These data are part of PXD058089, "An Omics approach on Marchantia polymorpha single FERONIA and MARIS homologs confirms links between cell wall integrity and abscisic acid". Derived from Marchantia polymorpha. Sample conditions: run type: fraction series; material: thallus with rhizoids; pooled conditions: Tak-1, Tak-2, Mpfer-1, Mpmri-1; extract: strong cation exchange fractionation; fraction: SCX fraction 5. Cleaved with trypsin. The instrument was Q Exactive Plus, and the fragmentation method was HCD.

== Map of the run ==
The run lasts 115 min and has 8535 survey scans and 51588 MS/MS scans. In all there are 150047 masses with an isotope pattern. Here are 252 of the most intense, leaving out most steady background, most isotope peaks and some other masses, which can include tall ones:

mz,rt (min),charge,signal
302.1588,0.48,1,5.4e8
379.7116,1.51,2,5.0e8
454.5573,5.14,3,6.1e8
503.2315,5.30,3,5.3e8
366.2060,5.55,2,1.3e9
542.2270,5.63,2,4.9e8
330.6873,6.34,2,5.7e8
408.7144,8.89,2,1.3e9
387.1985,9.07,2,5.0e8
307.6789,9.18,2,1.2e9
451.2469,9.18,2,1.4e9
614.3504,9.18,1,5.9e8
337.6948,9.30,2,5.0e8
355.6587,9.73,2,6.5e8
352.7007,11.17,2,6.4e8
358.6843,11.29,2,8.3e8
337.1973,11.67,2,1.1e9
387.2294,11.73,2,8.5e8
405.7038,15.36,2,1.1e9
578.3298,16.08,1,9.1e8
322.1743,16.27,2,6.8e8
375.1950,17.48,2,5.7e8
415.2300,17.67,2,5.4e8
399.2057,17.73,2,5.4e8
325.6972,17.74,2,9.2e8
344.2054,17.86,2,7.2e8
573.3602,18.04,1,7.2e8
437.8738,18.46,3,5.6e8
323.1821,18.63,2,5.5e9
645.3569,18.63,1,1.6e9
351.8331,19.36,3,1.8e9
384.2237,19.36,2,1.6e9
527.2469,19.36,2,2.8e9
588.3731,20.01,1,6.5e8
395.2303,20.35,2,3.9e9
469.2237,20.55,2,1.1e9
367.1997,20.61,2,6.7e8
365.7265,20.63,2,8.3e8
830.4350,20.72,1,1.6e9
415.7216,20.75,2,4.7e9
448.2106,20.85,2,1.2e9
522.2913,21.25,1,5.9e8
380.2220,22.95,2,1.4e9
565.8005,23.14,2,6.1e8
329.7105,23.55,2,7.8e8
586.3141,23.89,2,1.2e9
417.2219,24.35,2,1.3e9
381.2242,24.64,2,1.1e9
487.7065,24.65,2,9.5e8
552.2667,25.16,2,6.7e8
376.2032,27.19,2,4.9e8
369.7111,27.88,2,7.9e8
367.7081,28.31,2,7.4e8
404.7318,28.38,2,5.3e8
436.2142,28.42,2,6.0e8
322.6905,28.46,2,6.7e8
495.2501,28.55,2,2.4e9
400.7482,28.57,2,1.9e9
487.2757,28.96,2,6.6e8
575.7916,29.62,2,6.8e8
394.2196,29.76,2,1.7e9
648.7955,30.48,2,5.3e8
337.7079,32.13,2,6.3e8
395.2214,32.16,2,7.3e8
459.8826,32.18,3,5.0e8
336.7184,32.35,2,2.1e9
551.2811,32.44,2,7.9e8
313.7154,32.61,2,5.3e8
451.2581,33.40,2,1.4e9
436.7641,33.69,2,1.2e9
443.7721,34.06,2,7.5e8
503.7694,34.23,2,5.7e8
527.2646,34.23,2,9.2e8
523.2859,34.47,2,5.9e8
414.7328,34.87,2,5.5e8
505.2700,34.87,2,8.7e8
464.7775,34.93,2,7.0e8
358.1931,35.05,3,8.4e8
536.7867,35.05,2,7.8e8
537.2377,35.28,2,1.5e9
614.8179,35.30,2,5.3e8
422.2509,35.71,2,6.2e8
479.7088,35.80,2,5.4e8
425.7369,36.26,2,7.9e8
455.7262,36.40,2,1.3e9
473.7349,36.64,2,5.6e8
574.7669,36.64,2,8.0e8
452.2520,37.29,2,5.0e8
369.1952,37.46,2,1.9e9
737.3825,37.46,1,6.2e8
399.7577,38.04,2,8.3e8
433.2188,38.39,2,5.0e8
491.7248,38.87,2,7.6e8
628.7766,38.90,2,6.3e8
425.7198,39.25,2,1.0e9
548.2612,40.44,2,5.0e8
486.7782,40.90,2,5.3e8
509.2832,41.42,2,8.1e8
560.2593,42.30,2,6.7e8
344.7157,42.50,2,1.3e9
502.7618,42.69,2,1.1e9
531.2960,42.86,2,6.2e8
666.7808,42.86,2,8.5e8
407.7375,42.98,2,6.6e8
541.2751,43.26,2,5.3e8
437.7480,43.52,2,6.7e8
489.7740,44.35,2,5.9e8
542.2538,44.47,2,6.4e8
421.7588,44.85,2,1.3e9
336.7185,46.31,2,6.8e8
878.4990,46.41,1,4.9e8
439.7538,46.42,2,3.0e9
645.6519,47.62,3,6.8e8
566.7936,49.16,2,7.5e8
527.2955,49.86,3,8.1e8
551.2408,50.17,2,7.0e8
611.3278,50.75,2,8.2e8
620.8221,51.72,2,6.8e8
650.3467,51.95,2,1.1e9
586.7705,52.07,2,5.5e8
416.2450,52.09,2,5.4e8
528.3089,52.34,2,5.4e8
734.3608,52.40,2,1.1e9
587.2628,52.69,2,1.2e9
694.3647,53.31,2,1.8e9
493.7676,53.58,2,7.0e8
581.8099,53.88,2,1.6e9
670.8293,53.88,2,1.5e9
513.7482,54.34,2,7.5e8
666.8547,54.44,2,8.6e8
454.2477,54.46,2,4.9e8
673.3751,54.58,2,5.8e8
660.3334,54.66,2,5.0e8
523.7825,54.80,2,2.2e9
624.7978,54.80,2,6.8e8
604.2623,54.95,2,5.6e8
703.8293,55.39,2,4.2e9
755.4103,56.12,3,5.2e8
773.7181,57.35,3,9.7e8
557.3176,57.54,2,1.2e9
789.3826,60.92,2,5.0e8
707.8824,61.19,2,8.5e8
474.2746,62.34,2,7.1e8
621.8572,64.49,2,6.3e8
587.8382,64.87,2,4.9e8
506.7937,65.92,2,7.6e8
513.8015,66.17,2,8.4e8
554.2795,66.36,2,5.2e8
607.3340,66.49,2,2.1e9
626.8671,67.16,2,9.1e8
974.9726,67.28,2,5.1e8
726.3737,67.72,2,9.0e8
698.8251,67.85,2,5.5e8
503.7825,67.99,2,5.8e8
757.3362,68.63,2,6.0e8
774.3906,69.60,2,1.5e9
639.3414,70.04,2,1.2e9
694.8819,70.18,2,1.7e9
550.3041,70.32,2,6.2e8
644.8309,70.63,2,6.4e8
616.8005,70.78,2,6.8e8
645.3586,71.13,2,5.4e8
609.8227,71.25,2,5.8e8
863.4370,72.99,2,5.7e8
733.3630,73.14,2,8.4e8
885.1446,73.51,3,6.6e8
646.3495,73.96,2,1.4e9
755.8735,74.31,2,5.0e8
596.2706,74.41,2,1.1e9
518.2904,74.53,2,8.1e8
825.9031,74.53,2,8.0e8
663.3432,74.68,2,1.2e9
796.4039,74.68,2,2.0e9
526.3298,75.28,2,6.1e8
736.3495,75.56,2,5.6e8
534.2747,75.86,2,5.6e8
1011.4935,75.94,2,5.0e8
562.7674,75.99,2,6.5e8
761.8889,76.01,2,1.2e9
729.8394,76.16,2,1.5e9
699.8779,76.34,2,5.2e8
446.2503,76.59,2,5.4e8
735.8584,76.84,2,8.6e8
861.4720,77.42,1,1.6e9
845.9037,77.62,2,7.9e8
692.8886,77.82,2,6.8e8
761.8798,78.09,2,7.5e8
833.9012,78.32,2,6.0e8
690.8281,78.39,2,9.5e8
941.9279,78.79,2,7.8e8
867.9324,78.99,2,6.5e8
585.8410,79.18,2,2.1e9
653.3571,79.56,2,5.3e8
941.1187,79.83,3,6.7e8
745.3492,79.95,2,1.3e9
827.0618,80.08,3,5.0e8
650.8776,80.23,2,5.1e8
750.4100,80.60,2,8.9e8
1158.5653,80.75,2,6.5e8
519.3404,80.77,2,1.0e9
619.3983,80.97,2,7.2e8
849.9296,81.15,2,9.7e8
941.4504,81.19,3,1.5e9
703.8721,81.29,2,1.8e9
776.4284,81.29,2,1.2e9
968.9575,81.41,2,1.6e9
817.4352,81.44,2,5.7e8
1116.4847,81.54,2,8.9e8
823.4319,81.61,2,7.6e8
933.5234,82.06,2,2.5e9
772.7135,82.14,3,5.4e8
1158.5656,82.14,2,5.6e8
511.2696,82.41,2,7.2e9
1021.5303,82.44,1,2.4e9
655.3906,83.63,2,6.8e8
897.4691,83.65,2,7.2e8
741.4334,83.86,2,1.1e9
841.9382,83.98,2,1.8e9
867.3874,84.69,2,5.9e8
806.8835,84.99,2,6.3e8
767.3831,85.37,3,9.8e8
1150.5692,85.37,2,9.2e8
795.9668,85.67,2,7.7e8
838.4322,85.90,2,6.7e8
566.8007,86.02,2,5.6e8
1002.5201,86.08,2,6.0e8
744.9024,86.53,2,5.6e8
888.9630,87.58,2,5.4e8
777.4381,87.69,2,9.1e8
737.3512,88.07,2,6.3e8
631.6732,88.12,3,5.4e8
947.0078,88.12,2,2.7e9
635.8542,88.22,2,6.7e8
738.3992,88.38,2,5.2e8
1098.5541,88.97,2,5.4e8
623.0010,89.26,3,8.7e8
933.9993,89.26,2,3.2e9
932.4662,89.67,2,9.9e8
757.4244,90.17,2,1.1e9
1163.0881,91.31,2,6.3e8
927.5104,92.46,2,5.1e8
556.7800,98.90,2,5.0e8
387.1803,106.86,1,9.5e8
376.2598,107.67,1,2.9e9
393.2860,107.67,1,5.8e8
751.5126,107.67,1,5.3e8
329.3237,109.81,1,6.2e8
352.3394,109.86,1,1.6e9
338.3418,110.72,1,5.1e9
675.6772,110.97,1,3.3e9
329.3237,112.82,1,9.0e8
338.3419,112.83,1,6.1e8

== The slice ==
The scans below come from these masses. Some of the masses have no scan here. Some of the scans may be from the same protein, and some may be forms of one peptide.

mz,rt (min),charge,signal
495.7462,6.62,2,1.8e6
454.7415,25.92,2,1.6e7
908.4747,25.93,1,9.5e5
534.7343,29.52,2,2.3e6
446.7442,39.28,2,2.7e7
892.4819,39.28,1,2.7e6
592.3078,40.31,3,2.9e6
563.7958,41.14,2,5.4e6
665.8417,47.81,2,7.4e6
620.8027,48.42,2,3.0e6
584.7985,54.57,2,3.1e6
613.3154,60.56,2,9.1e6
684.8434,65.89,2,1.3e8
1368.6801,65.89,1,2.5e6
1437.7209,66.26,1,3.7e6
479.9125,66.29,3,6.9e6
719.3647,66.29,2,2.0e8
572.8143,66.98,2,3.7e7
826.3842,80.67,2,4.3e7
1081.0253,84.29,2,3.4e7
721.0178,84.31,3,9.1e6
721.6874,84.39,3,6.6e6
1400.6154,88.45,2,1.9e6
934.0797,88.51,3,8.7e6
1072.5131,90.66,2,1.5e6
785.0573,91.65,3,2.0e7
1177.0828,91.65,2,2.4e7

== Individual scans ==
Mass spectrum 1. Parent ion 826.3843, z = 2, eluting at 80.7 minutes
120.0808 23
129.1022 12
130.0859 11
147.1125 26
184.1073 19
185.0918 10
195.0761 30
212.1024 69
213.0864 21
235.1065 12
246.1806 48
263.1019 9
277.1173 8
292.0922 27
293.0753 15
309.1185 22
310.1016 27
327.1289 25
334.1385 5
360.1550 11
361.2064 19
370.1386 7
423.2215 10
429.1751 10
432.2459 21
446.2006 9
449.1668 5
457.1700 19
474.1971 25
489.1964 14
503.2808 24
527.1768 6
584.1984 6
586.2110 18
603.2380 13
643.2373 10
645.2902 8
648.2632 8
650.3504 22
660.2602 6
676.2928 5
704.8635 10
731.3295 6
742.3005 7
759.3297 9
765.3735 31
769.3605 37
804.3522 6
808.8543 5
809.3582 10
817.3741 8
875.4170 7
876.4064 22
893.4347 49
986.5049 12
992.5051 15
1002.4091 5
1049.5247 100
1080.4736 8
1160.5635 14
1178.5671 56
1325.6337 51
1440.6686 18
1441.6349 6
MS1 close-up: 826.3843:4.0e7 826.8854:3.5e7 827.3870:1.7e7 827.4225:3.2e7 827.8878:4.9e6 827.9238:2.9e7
Plausible peptides:
1. NPDFEGVQDFAADVK [0.99]
Marked peaks: 120.0808 is imm(F), 129.1022 is y1-H2O, 130.0859 is y1-NH3, 147.1125 is y1, 184.1073 is a2, 185.0918 is int PD-CO, 195.0761 is b2-NH3, 212.1024 is b2, 213.0864 is int PD, 235.1065 is int DF-CO, 246.1806 is y2, 263.1019 is int DF, 277.1173 is int FE, 309.1185 is b3-H2O, 310.1016 is b3-NH3, 327.1289 is b3, 334.1385 is int FEG, 360.1550 is int PDF, 361.2064 is y3, 432.2459 is y4, 446.2006 is a4, 449.1668 is int DFEG, 457.1700 is b4-NH3, 474.1971 is b4, 489.1964 is int PDFE, 503.2808 is y5, 586.2110 is b5-NH3, 603.2380 is b5, 643.2373 is b6-NH3, 645.2902 is int PDFEGV, 650.3504 is y6, 660.2602 is b6, 731.3295 is a7, 742.3005 is b7-NH3, 759.3297 is b7, 765.3735 is y7, 769.3605 is y14^2+, 817.3741 is p-H2O^2+, 875.4170 is y8-H2O, 876.4064 is y8-NH3, 893.4347 is y8, 992.5051 is y9, 1002.4091 is b9, 1049.5247 is y10, 1160.5635 is y11-H2O, 1178.5671 is y11, 1325.6337 is y12, 1440.6686 is y13

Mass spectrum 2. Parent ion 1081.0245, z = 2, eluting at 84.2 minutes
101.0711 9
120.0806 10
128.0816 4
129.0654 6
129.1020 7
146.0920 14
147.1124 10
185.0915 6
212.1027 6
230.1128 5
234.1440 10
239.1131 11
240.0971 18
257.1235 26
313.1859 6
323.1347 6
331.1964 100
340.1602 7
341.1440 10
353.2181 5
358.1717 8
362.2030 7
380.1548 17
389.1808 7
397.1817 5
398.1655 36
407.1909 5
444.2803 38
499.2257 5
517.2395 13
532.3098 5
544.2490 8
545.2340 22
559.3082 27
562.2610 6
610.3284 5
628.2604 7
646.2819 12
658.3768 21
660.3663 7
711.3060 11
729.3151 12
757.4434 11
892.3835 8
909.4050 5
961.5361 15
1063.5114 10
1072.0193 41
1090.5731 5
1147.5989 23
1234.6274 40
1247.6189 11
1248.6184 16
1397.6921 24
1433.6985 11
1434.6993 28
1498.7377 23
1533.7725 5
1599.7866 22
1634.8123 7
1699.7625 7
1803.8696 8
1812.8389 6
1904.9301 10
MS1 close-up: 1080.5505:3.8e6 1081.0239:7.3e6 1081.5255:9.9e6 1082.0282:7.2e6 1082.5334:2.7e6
Plausible peptides:
1. QQTGFTTYSGEGFVVDLPSK [0.99]
Marked peaks: 101.0711 is a1, 120.0806 is imm(F), 129.1020 is y1-H2O, 147.1124 is y1, 185.0915 is int PS, 212.1027 is int QT-H2O, 230.1128 is int QT, 234.1440 is y2, 239.1131 is b2-H2O, 240.0971 is b2-NH3, 257.1235 is b2, 313.1859 is y3-H2O, 331.1964 is y3, 340.1602 is b3-H2O, 341.1440 is b3-NH3, 358.1717 is b3, 397.1817 is b4-H2O, 398.1655 is b4-NH3, 407.1909 is int TGFT, 444.2803 is y4, 544.2490 is b5-H2O, 545.2340 is b5-NH3, 559.3082 is y5, 562.2610 is b5, 646.2819 is b6-NH3, 658.3768 is y6, 757.4434 is y7, 909.4050 is b8-H2O, 961.5361 is y9, 1072.0193 is p-H2O^2+, 1090.5731 is y10, 1147.5989 is y11, 1234.6274 is y12, 1397.6921 is y13, 1498.7377 is y14, 1599.7866 is y15, 1699.7625 is b16-H2O, 1803.8696 is y17, 1812.8389 is b17-H2O, 1904.9301 is y18
Probably co-isolated: ELGVQTVWGSNTDIGAAVGSAK, charge 2, m/z 1080.55; its peaks: 362.2030 is y4, 532.3098 is y6, 660.3663 is y8, 1247.6189 is y14, 1433.6985 is y15

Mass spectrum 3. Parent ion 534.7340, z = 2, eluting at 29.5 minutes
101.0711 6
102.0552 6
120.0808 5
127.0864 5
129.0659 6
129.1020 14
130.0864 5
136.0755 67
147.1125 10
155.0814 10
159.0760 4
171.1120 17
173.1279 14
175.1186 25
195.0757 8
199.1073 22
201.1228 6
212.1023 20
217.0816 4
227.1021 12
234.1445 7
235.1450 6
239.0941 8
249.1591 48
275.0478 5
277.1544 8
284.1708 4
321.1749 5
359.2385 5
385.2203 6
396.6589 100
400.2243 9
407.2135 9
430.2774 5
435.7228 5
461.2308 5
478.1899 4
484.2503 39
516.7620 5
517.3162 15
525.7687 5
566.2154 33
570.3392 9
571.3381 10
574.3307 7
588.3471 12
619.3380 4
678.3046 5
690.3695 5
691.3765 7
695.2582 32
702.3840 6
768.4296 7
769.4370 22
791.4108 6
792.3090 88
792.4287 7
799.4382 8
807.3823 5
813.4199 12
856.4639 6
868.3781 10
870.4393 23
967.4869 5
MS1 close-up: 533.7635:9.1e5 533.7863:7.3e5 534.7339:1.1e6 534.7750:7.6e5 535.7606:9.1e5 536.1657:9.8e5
Plausible peptides:
1. LYPEC(+57.02)C(+57.02)AR [0.99]
Marked peaks: 102.0552 is imm(E), 136.0755 is imm(Y), 175.1186 is y1, 199.1073 is int PE-CO, 227.1021 is int PE, 249.1591 is a2, 277.1544 is b2, 396.6589 is y6^2+, 478.1899 is y7^2+, 566.2154 is y4, 695.2582 is y5, 792.3090 is y6

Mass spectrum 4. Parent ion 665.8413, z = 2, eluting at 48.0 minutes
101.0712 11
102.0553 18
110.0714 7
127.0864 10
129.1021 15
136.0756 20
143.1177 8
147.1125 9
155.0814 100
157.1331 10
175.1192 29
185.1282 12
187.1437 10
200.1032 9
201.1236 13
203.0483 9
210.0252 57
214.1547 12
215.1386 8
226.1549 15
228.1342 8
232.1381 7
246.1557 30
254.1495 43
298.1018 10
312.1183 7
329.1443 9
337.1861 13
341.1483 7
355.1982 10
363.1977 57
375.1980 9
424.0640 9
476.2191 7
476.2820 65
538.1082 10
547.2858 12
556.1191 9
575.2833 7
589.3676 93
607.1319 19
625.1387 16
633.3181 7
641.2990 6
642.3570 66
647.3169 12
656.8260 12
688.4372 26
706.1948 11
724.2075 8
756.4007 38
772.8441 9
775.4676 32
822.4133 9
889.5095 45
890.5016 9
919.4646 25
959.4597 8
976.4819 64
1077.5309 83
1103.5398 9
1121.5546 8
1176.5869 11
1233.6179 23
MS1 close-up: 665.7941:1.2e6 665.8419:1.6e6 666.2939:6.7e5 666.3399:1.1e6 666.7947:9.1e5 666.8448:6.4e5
Plausible peptides:
1. PGVTGYNPAVEAR [0.99]
Marked peaks: 102.0553 is imm(E), 127.0864 is a2, 136.0756 is imm(Y), 155.0814 is b2, 175.1192 is y1, 201.1236 is int VT, 226.1549 is a3, 246.1557 is y2, 254.1495 is b3, 337.1861 is b4-H2O, 355.1982 is b4, 375.1980 is y3, 547.2858 is a6, 575.2833 is b6, 642.3570 is y6, 656.8260 is p-H2O^2+, 756.4007 is y7, 919.4646 is y8, 959.4597 is y9-NH3, 976.4819 is y9, 1077.5309 is y10, 1176.5869 is y11, 1233.6179 is y12

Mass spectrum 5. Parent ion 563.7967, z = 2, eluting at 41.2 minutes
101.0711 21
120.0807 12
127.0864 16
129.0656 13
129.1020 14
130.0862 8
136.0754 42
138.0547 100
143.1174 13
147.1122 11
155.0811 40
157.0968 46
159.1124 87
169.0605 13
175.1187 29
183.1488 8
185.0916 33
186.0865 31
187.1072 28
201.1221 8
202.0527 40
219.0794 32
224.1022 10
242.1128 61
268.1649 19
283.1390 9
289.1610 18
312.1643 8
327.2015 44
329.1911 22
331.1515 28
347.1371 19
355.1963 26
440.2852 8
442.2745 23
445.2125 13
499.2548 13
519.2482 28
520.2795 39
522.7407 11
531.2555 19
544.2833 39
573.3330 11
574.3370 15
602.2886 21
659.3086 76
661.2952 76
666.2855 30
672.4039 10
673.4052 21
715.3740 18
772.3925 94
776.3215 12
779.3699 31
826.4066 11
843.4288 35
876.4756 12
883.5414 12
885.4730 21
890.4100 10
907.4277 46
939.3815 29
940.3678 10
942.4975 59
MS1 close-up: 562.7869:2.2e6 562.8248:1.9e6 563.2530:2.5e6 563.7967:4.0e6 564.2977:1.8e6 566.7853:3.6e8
Plausible peptides:
1. SPGLIDNTPGR [0.99]
Marked peaks: 157.0968 is a2, 175.1187 is y1, 185.0916 is b2, 224.1022 is b3-H2O, 242.1128 is b3, 268.1649 is int PGL, 312.1643 is y3-NH3, 327.2015 is a4, 329.1911 is y3, 355.1963 is b4, 520.2795 is y10^2+, 544.2833 is y5, 659.3086 is y6, 772.3925 is y7, 885.4730 is y8, 942.4975 is y9

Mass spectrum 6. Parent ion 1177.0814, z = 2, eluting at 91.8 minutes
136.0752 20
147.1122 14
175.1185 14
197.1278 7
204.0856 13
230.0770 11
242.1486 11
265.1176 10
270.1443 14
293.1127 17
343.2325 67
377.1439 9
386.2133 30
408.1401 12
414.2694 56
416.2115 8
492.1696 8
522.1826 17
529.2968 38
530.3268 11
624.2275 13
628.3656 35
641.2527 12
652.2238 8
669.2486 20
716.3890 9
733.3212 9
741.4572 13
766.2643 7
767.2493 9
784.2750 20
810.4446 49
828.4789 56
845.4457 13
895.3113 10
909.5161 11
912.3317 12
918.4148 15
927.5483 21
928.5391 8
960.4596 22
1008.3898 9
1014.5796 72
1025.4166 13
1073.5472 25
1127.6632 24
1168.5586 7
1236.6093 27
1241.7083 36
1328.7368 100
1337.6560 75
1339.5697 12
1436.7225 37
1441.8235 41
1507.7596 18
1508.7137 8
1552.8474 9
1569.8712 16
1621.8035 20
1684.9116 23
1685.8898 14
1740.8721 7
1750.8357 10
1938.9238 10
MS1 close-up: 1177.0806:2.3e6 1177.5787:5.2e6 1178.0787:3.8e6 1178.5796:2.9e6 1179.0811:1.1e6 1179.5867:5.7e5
Plausible peptides:
1. YEDNFDQLSNLSVSIVDAPVK [0.99]
Marked peaks: 136.0752 is imm(Y), 147.1122 is y1, 197.1278 is int PV, 230.0770 is int DN, 242.1486 is int QL, 265.1176 is a2, 293.1127 is b2, 343.2325 is y3, 377.1439 is int DNF, 408.1401 is b3, 414.2694 is y4, 492.1696 is int DNFD, 522.1826 is b4, 529.2968 is y5, 628.3656 is y6, 641.2527 is a5, 652.2238 is b5-NH3, 669.2486 is b5, 766.2643 is b6-H2O, 767.2493 is b6-NH3, 784.2750 is b6, 828.4789 is y8, 895.3113 is b7-NH3, 912.3317 is b7, 927.5483 is y9, 1008.3898 is b8-NH3, 1014.5796 is y10, 1025.4166 is b8, 1127.6632 is y11, 1168.5586 is p-NH3^2+, 1241.7083 is y12, 1328.7368 is y13, 1339.5697 is b11, 1441.8235 is y14, 1552.8474 is y15-NH3, 1569.8712 is y15, 1684.9116 is y16

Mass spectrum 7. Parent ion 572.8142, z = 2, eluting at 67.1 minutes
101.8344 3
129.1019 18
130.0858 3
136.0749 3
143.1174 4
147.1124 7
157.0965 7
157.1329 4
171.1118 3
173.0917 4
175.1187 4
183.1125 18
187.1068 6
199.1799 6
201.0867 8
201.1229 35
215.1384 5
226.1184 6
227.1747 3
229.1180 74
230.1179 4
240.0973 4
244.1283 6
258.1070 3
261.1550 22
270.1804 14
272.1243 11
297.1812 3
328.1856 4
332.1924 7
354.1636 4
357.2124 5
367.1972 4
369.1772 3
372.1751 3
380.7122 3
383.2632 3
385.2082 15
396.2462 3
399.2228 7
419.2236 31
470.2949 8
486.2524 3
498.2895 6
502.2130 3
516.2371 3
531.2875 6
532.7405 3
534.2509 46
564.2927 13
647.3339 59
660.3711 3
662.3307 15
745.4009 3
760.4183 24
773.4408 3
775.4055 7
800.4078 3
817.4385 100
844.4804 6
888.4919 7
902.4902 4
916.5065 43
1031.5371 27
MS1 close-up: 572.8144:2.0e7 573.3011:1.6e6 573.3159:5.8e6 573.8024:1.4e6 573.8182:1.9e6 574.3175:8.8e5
Plausible peptides:
1. LDVGLIDSANK [0.99]
Marked peaks: 129.1019 is y1-H2O, 130.0858 is y1-NH3, 143.1174 is int GL-CO, 147.1124 is y1, 157.0965 is int VG, 171.1118 is int GL, 199.1799 is int LI-CO, 201.1229 is a2, 227.1747 is int LI, 229.1180 is b2, 244.1283 is y2-NH3, 261.1550 is y2, 270.1804 is int VGL, 272.1243 is int DVG, 328.1856 is b3, 332.1924 is y3, 357.2124 is a4, 367.1972 is b4-H2O, 380.7122 is y7^2+, 383.2632 is int VGLI, 385.2082 is b4, 399.2228 is int GLID, 419.2236 is y4, 470.2949 is a5, 498.2895 is b5, 516.2371 is y5-H2O, 534.2509 is y5, 647.3339 is y6, 760.4183 is y7, 800.4078 is y8-NH3, 817.4385 is y8, 916.5065 is y9, 1031.5371 is y10

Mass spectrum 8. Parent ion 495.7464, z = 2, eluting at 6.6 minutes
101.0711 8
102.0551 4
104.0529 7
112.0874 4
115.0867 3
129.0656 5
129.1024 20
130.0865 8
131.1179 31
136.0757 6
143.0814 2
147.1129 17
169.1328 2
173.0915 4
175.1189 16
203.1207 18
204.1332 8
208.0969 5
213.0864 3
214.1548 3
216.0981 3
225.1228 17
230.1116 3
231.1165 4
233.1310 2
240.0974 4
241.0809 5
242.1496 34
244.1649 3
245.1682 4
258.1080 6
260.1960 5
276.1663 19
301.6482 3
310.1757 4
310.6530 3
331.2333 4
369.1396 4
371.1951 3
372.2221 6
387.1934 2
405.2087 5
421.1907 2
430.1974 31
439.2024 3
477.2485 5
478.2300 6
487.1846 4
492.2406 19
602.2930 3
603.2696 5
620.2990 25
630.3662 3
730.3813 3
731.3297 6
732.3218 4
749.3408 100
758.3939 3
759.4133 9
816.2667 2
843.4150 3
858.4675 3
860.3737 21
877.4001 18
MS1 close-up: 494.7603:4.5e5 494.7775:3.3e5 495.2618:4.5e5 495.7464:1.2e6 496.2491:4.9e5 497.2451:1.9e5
Plausible peptides:
1. IQEQSETR [0.99]
Marked peaks: 101.0711 is imm(Q), 102.0551 is imm(E), 112.0874 is imm(R-NH3), 175.1189 is y1, 214.1548 is a2, 216.0981 is int QS, 225.1228 is b2-NH3, 230.1116 is int QE-CO, 240.0974 is int QE-H2O, 242.1496 is b2, 258.1080 is int QE, 276.1663 is y2, 301.6482 is y5-H2O^2+, 310.6530 is y5^2+, 371.1951 is b3, 405.2087 is y3, 430.1974 is y7-H2O^2+, 439.2024 is y7^2+, 492.2406 is y4, 602.2930 is y5-H2O, 603.2696 is y5-NH3, 620.2990 is y5, 731.3297 is y6-H2O, 732.3218 is y6-NH3, 749.3408 is y6, 860.3737 is y7-NH3, 877.4001 is y7

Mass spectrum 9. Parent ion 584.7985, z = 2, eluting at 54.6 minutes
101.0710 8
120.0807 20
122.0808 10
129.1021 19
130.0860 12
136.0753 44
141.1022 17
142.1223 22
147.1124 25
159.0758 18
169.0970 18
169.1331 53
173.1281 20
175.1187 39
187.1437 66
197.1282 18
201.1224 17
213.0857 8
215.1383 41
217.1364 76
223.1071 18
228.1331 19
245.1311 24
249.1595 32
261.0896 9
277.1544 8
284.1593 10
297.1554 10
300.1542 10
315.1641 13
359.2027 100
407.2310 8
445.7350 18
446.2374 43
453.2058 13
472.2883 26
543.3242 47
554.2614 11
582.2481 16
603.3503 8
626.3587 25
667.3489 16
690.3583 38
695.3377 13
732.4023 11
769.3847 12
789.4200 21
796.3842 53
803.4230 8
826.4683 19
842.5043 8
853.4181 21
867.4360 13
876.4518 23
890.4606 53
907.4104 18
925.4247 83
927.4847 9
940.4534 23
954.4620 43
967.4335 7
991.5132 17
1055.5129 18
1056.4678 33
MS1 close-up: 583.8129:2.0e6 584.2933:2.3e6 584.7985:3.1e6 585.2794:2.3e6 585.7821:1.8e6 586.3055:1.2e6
Plausible peptides:
1. ITSAELM(+15.99)M(+15.99)LK [0.99]
Marked peaks: 129.1021 is y1-H2O, 130.0860 is y1-NH3, 147.1124 is y1, 187.1437 is a2, 197.1282 is b2-H2O, 215.1383 is b2, 284.1593 is b3-H2O, 407.2310 is y3, 554.2614 is y4, 603.3503 is y5-CH4SO, 667.3489 is y5, 796.3842 is y6, 867.4360 is y7, 890.4606 is y8-CH4SO, 954.4620 is y8, 991.5132 is y9-CH4SO, 1055.5129 is y9

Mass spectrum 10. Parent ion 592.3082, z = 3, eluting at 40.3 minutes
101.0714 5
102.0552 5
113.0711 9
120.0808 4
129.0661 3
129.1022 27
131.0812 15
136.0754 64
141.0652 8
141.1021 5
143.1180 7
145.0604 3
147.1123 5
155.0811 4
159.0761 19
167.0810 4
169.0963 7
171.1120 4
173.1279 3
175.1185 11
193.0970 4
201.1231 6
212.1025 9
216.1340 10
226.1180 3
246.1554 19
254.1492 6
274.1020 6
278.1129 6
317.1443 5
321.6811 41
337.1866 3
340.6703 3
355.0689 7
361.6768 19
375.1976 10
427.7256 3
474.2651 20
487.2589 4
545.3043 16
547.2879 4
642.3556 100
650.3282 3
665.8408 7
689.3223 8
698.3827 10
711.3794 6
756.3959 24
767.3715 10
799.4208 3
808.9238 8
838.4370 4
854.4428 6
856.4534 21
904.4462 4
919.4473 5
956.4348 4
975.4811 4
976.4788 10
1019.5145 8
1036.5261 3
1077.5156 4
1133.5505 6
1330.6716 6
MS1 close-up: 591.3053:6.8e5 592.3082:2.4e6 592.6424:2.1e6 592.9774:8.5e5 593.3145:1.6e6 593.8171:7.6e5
Against scan 4, the neutral mass is about 444.23 Da heavier. Recurring here: scan 4's y1, y2, y3, y6, y7, y9 and y10. Shifted by that mass: that scan's b3 to 698.3827 (b8 here), b4 to 799.4208 (b9 here), b6 to 1019.5145 (b11 here).
Plausible peptides:
1. GTASKPGVTGYNPAVEAR [0.99]
Marked peaks: 102.0552 is imm(E), 131.0812 is a2, 136.0754 is imm(Y), 141.0652 is b2-H2O, 141.1021 is int PA-CO, 143.1180 is int AV-CO, 155.0811 is int PG, 159.0761 is b2, 169.0963 is int PA, 171.1120 is int AV, 173.1279 is int VT-CO, 175.1185 is y1, 201.1231 is int VT, 212.1025 is b3-H2O, 216.1340 is int SK, 246.1554 is y2, 254.1492 is int PGV, 278.1129 is int YN, 317.1443 is b4, 321.6811 is y6^2+, 375.1976 is y3, 474.2651 is y4, 545.3043 is y5, 642.3556 is y6, 665.8408 is y13^2+, 698.3827 is b8, 756.3959 is y7, 799.4208 is b9, 808.9238 is y16^2+, 838.4370 is b10-H2O, 856.4534 is b10, 976.4788 is y9, 1019.5145 is b11, 1077.5156 is y10, 1133.5505 is b12, 1330.6716 is y13

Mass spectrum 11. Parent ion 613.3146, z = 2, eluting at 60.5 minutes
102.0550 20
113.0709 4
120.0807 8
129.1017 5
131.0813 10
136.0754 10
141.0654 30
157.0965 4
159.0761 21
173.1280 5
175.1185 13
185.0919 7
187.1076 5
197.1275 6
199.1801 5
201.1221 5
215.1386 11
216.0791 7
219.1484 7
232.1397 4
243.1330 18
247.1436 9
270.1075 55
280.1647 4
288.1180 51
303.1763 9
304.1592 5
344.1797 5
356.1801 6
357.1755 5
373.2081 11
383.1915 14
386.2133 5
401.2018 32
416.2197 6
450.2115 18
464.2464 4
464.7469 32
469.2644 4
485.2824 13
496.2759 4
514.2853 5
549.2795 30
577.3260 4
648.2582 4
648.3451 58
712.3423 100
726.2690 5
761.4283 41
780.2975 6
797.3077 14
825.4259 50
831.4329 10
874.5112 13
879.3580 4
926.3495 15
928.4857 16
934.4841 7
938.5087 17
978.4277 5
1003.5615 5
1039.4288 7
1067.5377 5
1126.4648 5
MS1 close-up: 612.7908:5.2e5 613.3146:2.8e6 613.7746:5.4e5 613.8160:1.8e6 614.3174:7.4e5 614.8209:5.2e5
Plausible peptides:
1. GTELIYVM(+15.99)AGR [0.99]
Marked peaks: 102.0550 is imm(E), 131.0813 is a2, 136.0754 is imm(Y), 141.0654 is b2-H2O, 159.0761 is b2, 175.1185 is y1, 215.1386 is int EL-CO, 232.1397 is y2, 243.1330 is int EL, 270.1075 is b3-H2O, 288.1180 is b3, 303.1763 is y3, 344.1797 is int TEL, 373.2081 is a4, 383.1915 is b4-H2O, 386.2133 is y4-CH4SO, 401.2018 is b4, 450.2115 is y4, 485.2824 is y5-CH4SO, 496.2759 is b5-H2O, 514.2853 is b5, 549.2795 is y5, 648.3451 is y6-CH4SO, 712.3423 is y6, 761.4283 is y7-CH4SO, 825.4259 is y7, 874.5112 is y8-CH4SO, 938.5087 is y8

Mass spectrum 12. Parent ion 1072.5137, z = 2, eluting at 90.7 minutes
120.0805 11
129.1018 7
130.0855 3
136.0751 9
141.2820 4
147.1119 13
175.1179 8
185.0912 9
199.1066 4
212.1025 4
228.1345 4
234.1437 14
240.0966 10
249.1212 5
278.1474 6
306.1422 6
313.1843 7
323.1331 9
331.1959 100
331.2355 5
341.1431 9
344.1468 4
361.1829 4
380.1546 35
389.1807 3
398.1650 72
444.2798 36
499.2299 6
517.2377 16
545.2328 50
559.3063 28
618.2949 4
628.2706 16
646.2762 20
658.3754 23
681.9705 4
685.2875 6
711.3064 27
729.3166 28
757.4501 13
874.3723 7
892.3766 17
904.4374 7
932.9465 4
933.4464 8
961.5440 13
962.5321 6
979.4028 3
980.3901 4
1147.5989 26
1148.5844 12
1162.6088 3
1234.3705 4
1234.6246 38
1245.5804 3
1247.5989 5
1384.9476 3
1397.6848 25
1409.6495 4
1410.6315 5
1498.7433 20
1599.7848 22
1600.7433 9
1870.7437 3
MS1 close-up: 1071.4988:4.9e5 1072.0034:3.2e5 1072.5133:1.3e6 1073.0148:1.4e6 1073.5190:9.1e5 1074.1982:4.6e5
Against scan 2, this peptide measures about 17.02 Da lighter. Shared peaks include scan 2's y4, y5, y6, y11, y12, y13, y14 and y15. Moved by the same mass: that scan's b2 to 240.0966, b3 to 341.1431, b5 to 545.2328.
Plausible peptides:
1. (-17.03)-QQTGFTTYSGEGFVVDLPSK [0.99]
Marked peaks: 120.0805 is imm(F), 129.1018 is y1-H2O, 130.0855 is y1-NH3, 136.0751 is imm(Y), 147.1119 is y1, 185.0912 is int PS, 212.1025 is a2, 234.1437 is y2, 240.0966 is b2, 249.1212 is int FT, 306.1422 is int TGF, 313.1843 is y3-H2O, 323.1331 is b3-H2O, 331.1959 is y3, 341.1431 is b3, 380.1546 is b4-H2O, 398.1650 is b4, 444.2798 is y4, 517.2377 is a5, 545.2328 is b5, 559.3063 is y5, 628.2706 is b6-H2O, 646.2762 is b6, 658.3754 is y6, 729.3166 is b7-H2O, 892.3766 is b8-H2O, 979.4028 is b9-H2O, 980.3901 is b9-NH3, 1147.5989 is y11, 1234.6246 is y12, 1397.6848 is y13, 1498.7433 is y14, 1599.7848 is y15

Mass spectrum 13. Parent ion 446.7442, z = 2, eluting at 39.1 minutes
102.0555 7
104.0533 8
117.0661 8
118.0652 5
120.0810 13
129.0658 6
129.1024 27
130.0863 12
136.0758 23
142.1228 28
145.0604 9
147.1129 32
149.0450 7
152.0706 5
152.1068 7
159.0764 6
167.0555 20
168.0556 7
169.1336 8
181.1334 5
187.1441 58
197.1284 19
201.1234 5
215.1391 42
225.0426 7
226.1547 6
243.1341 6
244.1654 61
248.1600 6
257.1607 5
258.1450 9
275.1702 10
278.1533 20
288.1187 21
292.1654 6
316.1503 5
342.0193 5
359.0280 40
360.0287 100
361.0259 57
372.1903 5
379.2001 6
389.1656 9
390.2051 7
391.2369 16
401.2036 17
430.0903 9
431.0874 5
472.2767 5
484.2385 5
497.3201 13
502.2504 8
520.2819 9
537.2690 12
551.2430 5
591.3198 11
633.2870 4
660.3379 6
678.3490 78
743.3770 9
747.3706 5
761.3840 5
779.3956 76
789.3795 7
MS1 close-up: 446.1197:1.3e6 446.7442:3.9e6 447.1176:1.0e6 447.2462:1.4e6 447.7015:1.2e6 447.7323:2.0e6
Plausible peptides:
1. ITSAELMK [0.99]
Marked peaks: 102.0555 is imm(E), 104.0533 is imm(M), 129.1024 is y1-H2O, 130.0863 is y1-NH3, 147.1129 is y1, 187.1441 is a2, 197.1284 is b2-H2O, 215.1391 is b2, 278.1533 is y2, 288.1187 is int SAE, 389.1656 is int TSAE, 390.2051 is y7^2+, 391.2369 is y3, 401.2036 is int SAEL, 484.2385 is b5-H2O, 502.2504 is b5, 520.2819 is y4, 591.3198 is y5, 660.3379 is y6-H2O, 678.3490 is y6, 761.3840 is y7-H2O, 779.3956 is y7

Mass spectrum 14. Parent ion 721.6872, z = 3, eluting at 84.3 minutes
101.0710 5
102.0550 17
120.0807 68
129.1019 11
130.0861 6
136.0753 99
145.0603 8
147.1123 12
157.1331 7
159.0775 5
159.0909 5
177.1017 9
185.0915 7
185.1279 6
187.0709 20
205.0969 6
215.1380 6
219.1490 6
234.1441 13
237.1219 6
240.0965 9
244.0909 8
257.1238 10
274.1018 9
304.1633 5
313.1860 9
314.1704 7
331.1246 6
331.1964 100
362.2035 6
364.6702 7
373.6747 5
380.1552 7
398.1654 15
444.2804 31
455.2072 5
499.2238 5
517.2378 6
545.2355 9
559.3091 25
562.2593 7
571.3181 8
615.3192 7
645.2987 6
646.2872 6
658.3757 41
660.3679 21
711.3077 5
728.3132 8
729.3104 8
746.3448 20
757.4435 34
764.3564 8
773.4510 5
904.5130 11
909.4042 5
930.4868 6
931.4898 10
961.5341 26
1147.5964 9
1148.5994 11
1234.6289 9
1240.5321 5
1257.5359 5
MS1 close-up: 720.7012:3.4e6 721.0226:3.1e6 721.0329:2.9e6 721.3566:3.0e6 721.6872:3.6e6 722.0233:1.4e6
Plausible peptides:
1. QQTGFTTYSGEGFVVDLPSK picked at isotope +2 [0.99]
Marked peaks: 101.0710 is a1, 102.0550 is imm(E), 120.0807 is imm(F), 129.1019 is y1-H2O, 130.0861 is y1-NH3, 136.0753 is imm(Y), 145.0603 is int SG, 147.1123 is y1, 159.0775 is int TG, 177.1017 is int GF-CO, 185.0915 is int PS, 187.0709 is int GE, 205.0969 is int GF, 234.1441 is y2, 240.0965 is b2-NH3, 244.0909 is int GEG, 257.1238 is b2, 274.1018 is int SGE, 304.1633 is int GFV, 313.1860 is y3-H2O, 314.1704 is y3-NH3, 331.1246 is int SGEG, 331.1964 is y3, 398.1654 is b4-NH3, 444.2804 is y4, 545.2355 is b5-NH3, 559.3091 is y5, 562.2593 is b5, 645.2987 is b6-H2O, 646.2872 is b6-NH3, 658.3757 is y6, 746.3448 is b7-H2O, 757.4435 is y7, 764.3564 is b7, 904.5130 is y8, 909.4042 is b8-H2O, 961.5341 is y9, 1147.5964 is y11, 1148.5994 is y11 13C, 1234.6289 is y12, 1257.5359 is b12

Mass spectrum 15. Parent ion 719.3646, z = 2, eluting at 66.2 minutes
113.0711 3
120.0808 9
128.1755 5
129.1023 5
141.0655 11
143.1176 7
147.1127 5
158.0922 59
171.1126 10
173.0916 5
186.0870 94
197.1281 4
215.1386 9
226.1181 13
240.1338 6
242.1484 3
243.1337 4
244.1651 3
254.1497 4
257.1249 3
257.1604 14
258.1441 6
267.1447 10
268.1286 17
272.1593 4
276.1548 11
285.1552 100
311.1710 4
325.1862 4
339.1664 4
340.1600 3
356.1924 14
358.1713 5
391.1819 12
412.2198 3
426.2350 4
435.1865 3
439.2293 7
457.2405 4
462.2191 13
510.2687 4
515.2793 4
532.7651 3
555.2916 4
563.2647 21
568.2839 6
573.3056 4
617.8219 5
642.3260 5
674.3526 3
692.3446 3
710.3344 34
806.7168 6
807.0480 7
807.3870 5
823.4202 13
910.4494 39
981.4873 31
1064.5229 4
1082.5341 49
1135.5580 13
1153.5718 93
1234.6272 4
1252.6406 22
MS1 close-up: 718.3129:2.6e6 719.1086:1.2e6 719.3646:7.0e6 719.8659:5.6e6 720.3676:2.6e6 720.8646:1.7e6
Plausible peptides:
1. NAVATASIFTADEK [0.99]
Marked peaks: 120.0808 is imm(F), 129.1023 is y1-H2O, 143.1176 is int AV-CO, 147.1127 is y1, 158.0922 is a2, 171.1126 is int AV, 173.0916 is int AT, 186.0870 is b2, 242.1484 is int AVA, 254.1497 is int VAT-H2O, 257.1604 is a3, 258.1441 is y2-H2O, 267.1447 is b3-H2O, 268.1286 is b3-NH3, 272.1593 is int VAT, 276.1548 is y2, 285.1552 is b3, 339.1664 is b4-NH3, 356.1924 is b4, 391.1819 is y3, 435.1865 is int FTAD, 439.2293 is b5-H2O, 457.2405 is b5, 462.2191 is y4, 510.2687 is b6-H2O, 532.7651 is y10-H2O^2+, 563.2647 is y5, 568.2839 is y11-H2O^2+, 617.8219 is y12-H2O^2+, 710.3344 is y6, 823.4202 is y7, 910.4494 is y8, 981.4873 is y9, 1064.5229 is y10-H2O, 1082.5341 is y10, 1135.5580 is y11-H2O, 1153.5718 is y11, 1234.6272 is y12-H2O, 1252.6406 is y12

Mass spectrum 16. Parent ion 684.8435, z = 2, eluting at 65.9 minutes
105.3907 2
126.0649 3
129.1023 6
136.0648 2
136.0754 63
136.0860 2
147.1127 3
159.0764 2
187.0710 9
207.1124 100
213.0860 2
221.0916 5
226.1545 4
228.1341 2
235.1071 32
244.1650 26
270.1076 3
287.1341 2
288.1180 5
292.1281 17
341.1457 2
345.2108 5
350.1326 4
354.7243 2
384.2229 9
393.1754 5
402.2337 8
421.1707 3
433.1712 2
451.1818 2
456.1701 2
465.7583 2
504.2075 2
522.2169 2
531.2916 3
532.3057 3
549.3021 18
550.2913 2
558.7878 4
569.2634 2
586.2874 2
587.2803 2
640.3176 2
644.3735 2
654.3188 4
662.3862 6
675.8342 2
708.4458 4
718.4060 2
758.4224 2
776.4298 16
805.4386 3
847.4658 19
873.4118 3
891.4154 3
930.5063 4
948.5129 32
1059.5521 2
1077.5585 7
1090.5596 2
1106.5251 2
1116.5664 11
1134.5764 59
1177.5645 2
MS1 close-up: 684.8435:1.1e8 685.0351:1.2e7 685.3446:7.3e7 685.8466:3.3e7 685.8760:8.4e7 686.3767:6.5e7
Plausible peptides:
1. AYGETANIFGTPK [0.99]
Marked peaks: 129.1023 is y1-H2O, 136.0754 is imm(Y), 147.1127 is y1, 159.0764 is int GT, 187.0710 is int GE, 207.1124 is a2, 221.0916 is int YG, 226.1545 is y2-H2O, 228.1341 is int NI, 235.1071 is b2, 244.1650 is y2, 270.1076 is int GET-H2O, 287.1341 is int TAN, 288.1180 is int GET, 292.1281 is b3, 345.2108 is y3, 350.1326 is int YGE, 384.2229 is y4-H2O, 393.1754 is a4, 402.2337 is y4, 421.1707 is b4, 451.1818 is int YGET, 465.7583 is y9-H2O^2+, 504.2075 is b5-H2O, 522.2169 is b5, 531.2916 is y5-H2O, 549.3021 is y5, 558.7878 is y11-H2O^2+, 640.3176 is y12-H2O^2+, 644.3735 is y6-H2O, 662.3862 is y6, 675.8342 is p-H2O^2+, 758.4224 is y7-H2O, 776.4298 is y7, 847.4658 is y8, 930.5063 is y9-H2O, 948.5129 is y9, 1059.5521 is y10-H2O, 1077.5585 is y10, 1116.5664 is y11-H2O, 1134.5764 is y11

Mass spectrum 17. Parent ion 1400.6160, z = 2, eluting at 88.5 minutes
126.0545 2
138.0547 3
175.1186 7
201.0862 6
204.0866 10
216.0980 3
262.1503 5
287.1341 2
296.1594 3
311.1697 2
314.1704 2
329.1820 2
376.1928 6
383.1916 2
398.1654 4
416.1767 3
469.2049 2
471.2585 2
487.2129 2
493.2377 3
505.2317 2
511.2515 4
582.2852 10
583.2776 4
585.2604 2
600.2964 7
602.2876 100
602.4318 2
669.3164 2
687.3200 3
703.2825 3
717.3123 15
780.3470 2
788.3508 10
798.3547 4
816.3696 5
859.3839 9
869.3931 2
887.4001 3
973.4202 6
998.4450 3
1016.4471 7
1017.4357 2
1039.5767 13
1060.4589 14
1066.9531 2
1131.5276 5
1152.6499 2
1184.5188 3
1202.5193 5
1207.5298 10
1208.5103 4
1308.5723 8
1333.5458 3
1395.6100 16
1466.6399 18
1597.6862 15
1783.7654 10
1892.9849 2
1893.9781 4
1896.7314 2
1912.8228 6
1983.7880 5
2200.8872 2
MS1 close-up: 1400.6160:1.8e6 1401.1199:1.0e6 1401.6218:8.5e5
Plausible peptides:
1. EALSQASEAEWMASTFSNAADPENSR picked at isotope +1 [0.99]
Marked peaks: 175.1186 is y1, 201.0862 is b2, 216.0980 is int SQ, 262.1503 is y2, 287.1341 is int SQA, 296.1594 is b3-H2O, 311.1697 is int LSQ-H2O, 314.1704 is b3, 329.1820 is int LSQ, 376.1928 is y3, 383.1916 is b4-H2O, 416.1767 is int QASE, 505.2317 is y4, 511.2515 is b5-H2O, 582.2852 is b6-H2O, 585.2604 is y5-NH3, 600.2964 is b6, 602.2876 is y5, 669.3164 is b7-H2O, 687.3200 is b7, 717.3123 is y6, 788.3508 is y7, 798.3547 is b8-H2O, 816.3696 is b8, 859.3839 is y8, 869.3931 is b9-H2O, 887.4001 is b9, 973.4202 is y9, 998.4450 is b10-H2O, 1016.4471 is b10, 1060.4589 is y10, 1184.5188 is b11-H2O, 1202.5193 is b11, 1207.5298 is y11, 1308.5723 is y12, 1395.6100 is y13, 1466.6399 is y14, 1597.6862 is y15, 1783.7654 is y16, 1912.8228 is y17

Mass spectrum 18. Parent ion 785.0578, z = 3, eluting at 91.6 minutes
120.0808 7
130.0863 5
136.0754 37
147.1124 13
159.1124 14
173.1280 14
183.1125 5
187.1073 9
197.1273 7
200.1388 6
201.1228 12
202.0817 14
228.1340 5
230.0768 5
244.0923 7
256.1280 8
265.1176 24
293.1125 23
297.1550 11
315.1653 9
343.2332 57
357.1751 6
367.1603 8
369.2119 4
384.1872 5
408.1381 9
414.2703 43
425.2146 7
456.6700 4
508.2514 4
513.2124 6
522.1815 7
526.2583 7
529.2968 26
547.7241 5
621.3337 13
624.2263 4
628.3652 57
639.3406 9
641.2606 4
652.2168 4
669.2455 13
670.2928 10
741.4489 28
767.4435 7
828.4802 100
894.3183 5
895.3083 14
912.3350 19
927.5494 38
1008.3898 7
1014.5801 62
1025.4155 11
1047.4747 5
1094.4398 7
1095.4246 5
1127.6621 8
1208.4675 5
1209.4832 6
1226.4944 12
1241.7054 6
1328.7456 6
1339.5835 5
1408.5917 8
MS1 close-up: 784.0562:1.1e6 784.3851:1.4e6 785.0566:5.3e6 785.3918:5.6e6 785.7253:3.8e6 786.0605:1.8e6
The same neutral mass as scan 6, in a different charge state and at about the same time. The peaks in common include scan 6's y5, y6, y8, y9, y10, y11, y12 and y13.
Plausible peptides:
1. YEDNFDQLSNLSVSIVDAPVK [0.99]
Marked peaks: 120.0808 is imm(F), 130.0863 is y1-NH3, 136.0754 is imm(Y), 147.1124 is y1, 159.1124 is int SV-CO, 173.1280 is int LS-CO, 183.1125 is int LS-H2O, 187.1073 is int SV, 197.1273 is int PV, 200.1388 is int NL-CO, 201.1228 is int LS, 202.0817 is int SN, 228.1340 is int NL, 230.0768 is int DN, 244.0923 is int DQ, 265.1176 is a2, 293.1125 is b2, 297.1550 is int LSN-H2O, 315.1653 is int LSN, 343.2332 is y3, 357.1751 is int DQL, 408.1381 is b3, 414.2703 is y4, 522.1815 is b4, 529.2968 is y5, 628.3652 is y6, 652.2168 is b5-NH3, 669.2455 is b5, 741.4489 is y7, 828.4802 is y8, 894.3183 is b7-H2O, 895.3083 is b7-NH3, 912.3350 is b7, 927.5494 is y9, 1008.3898 is b8-NH3, 1014.5801 is y10, 1025.4155 is b8, 1094.4398 is b9-H2O, 1095.4246 is b9-NH3, 1127.6621 is y11, 1226.4944 is b10, 1241.7054 is y12, 1328.7456 is y13, 1339.5835 is b11, 1408.5917 is b12-H2O

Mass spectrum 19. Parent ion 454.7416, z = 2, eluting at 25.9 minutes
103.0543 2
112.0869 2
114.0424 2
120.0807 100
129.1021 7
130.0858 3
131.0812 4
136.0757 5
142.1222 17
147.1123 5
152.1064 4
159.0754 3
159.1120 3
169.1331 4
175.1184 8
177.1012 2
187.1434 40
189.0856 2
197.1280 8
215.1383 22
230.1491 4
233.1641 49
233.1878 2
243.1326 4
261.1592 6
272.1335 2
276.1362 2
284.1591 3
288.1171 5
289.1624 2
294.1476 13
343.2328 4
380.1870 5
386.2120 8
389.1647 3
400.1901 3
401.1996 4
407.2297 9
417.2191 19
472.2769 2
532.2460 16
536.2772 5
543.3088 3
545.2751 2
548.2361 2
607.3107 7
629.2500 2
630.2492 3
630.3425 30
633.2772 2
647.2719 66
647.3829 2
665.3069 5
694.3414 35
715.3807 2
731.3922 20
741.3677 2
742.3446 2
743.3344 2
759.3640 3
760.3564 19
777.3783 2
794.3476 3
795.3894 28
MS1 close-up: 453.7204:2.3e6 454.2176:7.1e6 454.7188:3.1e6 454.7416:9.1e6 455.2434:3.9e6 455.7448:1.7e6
Compared with scan 13, this peptide measures about 15.99 Da heavier. Recurring here: scan 13's b2 and y1. Shifted by that mass: that scan's y2 to 294.1476, y3 to 407.2297, y4 to 536.2772, y5 to 607.3107, y6 to 694.3414.
Plausible peptides:
1. ITSAELM(+15.99)K [0.99]
Marked peaks: 129.1021 is y1-H2O, 130.0858 is y1-NH3, 147.1123 is y1, 187.1434 is a2, 197.1280 is b2-H2O, 215.1383 is b2, 230.1491 is y2-CH4SO, 276.1362 is y2-H2O, 284.1591 is b3-H2O, 288.1171 is int SAE, 294.1476 is y2, 343.2328 is y3-CH4SO, 389.1647 is int TSAE, 401.1996 is int SAEL, 407.2297 is y3, 472.2769 is y4-CH4SO, 536.2772 is y4, 543.3088 is y5-CH4SO, 607.3107 is y5, 630.3425 is y6-CH4SO, 694.3414 is y6, 731.3922 is y7-CH4SO, 777.3783 is y7-H2O, 795.3894 is y7
Probably co-isolated: FLDDQNR, charge 2, m/z 454.22; its peaks: 175.1184 is y1, 261.1592 is b2, 289.1624 is y2, 417.2191 is y3, 532.2460 is y4, 647.2719 is y5, 760.3564 is y6

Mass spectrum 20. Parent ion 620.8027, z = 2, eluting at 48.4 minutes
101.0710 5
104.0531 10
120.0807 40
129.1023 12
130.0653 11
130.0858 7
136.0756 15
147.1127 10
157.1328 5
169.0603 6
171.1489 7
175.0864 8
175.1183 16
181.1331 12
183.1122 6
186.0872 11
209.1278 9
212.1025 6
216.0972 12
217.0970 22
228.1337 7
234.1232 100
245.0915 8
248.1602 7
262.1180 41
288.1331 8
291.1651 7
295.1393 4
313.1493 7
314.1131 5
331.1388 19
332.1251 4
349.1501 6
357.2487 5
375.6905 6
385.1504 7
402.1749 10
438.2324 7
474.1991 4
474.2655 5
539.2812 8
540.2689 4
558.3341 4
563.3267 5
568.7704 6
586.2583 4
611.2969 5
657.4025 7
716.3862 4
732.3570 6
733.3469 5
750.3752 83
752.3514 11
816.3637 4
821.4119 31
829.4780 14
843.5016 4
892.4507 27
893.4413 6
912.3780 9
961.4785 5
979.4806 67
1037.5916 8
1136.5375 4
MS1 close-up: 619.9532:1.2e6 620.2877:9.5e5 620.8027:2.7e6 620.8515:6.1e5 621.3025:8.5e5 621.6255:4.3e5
Plausible peptides:
1. NFSAAPNTFGSK [0.99]
Marked peaks: 120.0807 is imm(F), 129.1023 is y1-H2O, 130.0858 is y1-NH3, 147.1127 is y1, 212.1025 is int PN, 216.0972 is int NT, 234.1232 is a2, 245.0915 is b2-NH3, 262.1180 is b2, 291.1651 is y3, 295.1393 is int PNT-H2O, 313.1493 is int PNT, 331.1388 is b3-H2O, 332.1251 is b3-NH3, 349.1501 is b3, 375.6905 is y7^2+, 402.1749 is b4-H2O, 438.2324 is y4, 474.1991 is b5-NH3, 539.2812 is y5, 732.3570 is y7-H2O, 733.3469 is y7-NH3, 750.3752 is y7, 821.4119 is y8, 892.4507 is y9, 961.4785 is y10-H2O, 979.4806 is y10

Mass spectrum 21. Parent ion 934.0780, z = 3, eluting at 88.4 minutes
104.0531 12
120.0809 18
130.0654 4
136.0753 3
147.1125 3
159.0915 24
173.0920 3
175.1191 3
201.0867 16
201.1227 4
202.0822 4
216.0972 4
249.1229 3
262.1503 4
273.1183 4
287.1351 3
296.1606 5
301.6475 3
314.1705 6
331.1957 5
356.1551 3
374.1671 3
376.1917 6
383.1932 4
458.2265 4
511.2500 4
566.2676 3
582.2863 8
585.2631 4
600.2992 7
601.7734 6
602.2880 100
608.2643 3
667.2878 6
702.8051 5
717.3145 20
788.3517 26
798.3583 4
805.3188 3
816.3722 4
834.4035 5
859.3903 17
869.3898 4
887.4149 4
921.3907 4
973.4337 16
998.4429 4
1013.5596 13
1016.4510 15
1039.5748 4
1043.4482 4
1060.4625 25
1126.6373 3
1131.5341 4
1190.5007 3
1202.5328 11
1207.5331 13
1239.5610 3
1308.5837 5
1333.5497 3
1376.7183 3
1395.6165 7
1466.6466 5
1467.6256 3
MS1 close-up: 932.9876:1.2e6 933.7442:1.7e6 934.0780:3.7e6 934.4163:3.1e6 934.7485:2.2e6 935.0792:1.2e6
Plausible peptides:
1. EALSQASEAEWMASTFSNAADPENSR picked at isotope +1 [0.99]
Marked peaks: 104.0531 is imm(M), 120.0809 is imm(F), 159.0915 is imm(W), 173.0920 is a2, 175.1191 is y1, 201.0867 is b2, 201.1227 is int LS, 202.0822 is int SN, 216.0972 is int SQ, 249.1229 is int TF, 262.1503 is y2, 273.1183 is int SNA, 287.1351 is int SQA, 296.1606 is b3-H2O, 301.6475 is y5^2+, 314.1705 is b3, 374.1671 is int SQAS, 376.1917 is y3, 383.1932 is b4-H2O, 511.2500 is b5-H2O, 582.2863 is b6-H2O, 585.2631 is y5-NH3, 600.2992 is b6, 602.2880 is y5, 717.3145 is y6, 788.3517 is y7, 798.3583 is b8-H2O, 816.3722 is b8, 859.3903 is y8, 887.4149 is b9, 973.4337 is y9, 998.4429 is b10-H2O, 1016.4510 is b10, 1060.4625 is y10, 1190.5007 is y11-NH3, 1202.5328 is b11, 1207.5331 is y11, 1308.5837 is y12, 1395.6165 is y13, 1466.6466 is y14

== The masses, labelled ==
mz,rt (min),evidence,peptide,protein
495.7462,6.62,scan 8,IQEQSETR,Glabrous enhancer-binding protein-like DBD domain-containing protein (A0A176VIK9)
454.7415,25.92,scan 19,ITSAELM(+15.99)K,a variant or close relative of Germin-like protein (A0A176VS87)
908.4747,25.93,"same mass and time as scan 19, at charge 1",ITSAELM(+15.99)K,a variant or close relative of Germin-like protein (A0A176VS87)
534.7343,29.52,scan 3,LYPEC(+57.02)C(+57.02)AR,YchJ-like middle NTF2-like domain-containing protein (A0A176VIF4)
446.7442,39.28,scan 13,ITSAELMK,a variant or close relative of Germin-like protein (A0A176VS87)
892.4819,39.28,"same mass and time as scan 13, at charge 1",ITSAELMK,a variant or close relative of Germin-like protein (A0A176VS87)
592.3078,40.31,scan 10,GTASKPGVTGYNPAVEAR,YchJ-like middle NTF2-like domain-containing protein (A0A176VIF4)
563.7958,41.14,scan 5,SPGLIDNTPGR,Glabrous enhancer-binding protein-like DBD domain-containing protein (A0A176VIK9)
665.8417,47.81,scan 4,PGVTGYNPAVEAR,YchJ-like middle NTF2-like domain-containing protein (A0A176VIF4)
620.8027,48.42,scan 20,NFSAAPNTFGSK,a variant or close relative of Germin-like protein (A0A176VS87)
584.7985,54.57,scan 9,ITSAELM(+15.99)M(+15.99)LK,Germin-like protein (A0A176VS87)
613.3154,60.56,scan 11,GTELIYVM(+15.99)AGR,Germin-like protein (A0A176VS87)
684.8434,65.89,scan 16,AYGETANIFGTPK,23 kDa subunit of oxygen evolving system of photosystem II (A0A176WBP4)
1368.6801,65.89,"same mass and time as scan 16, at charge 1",AYGETANIFGTPK,23 kDa subunit of oxygen evolving system of photosystem II (A0A176WBP4)
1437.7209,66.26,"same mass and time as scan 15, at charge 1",NAVATASIFTADEK,23 kDa subunit of oxygen evolving system of photosystem II (A0A176WBP4)
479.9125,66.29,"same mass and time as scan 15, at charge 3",NAVATASIFTADEK,23 kDa subunit of oxygen evolving system of photosystem II (A0A176WBP4)
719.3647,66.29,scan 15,NAVATASIFTADEK,23 kDa subunit of oxygen evolving system of photosystem II (A0A176WBP4)
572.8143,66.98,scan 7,LDVGLIDSANK,Germin-like protein (A0A176VS87)
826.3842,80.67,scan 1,NPDFEGVQDFAADVK,YchJ-like middle NTF2-like domain-containing protein (A0A176VIF4)
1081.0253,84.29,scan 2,QQTGFTTYSGEGFVVDLPSK,23 kDa subunit of oxygen evolving system of photosystem II (A0A176WBP4)
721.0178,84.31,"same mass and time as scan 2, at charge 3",QQTGFTTYSGEGFVVDLPSK,23 kDa subunit of oxygen evolving system of photosystem II (A0A176WBP4)
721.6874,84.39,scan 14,QQTGFTTYSGEGFVVDLPSK picked at isotope +2,23 kDa subunit of oxygen evolving system of photosystem II (A0A176WBP4)
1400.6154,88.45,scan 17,EALSQASEAEWMASTFSNAADPENSR picked at isotope +1,YchJ-like middle NTF2-like domain-containing protein (A0A176VIF4)
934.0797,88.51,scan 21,EALSQASEAEWMASTFSNAADPENSR picked at isotope +1,YchJ-like middle NTF2-like domain-containing protein (A0A176VIF4)
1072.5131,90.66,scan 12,(-17.03)-QQTGFTTYSGEGFVVDLPSK,23 kDa subunit of oxygen evolving system of photosystem II (A0A176WBP4)
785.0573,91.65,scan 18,YEDNFDQLSNLSVSIVDAPVK,23 kDa subunit of oxygen evolving system of photosystem II (A0A176WBP4)
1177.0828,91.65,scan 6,YEDNFDQLSNLSVSIVDAPVK,23 kDa subunit of oxygen evolving system of photosystem II (A0A176WBP4)

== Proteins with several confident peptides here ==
- Scans 1, 3, 4, 10, 17 and 21: 5 peptides of YchJ-like middle NTF2-like domain-containing protein (AXG93_154s2140, A0A176VIF4). These scans cover residues 101-108, 145-159, 223-248 and 254-271 of its 284 residues.
- Scans 2, 6, 12, 14, 15, 16 and 18: 4 peptides of 23 kDa subunit of oxygen evolving system of photosystem II (AXG93_509s1070, A0A176WBP4). These scans cover residues 98-130, 146-166 and 203-216 of its 283 residues.
- Scans 5 and 8: 2 peptides of Glabrous enhancer-binding protein-like DBD domain-containing protein (AXG93_203s1220, A0A176VIK9). These scans cover residues 117-124 and 163-173 of its 538 residues.
- Scans 7, 9, 11, 13, 19 and 20: 5 peptides of Germin-like protein (AXG93_1953s1310, A0A176VS87) or of its close relatives.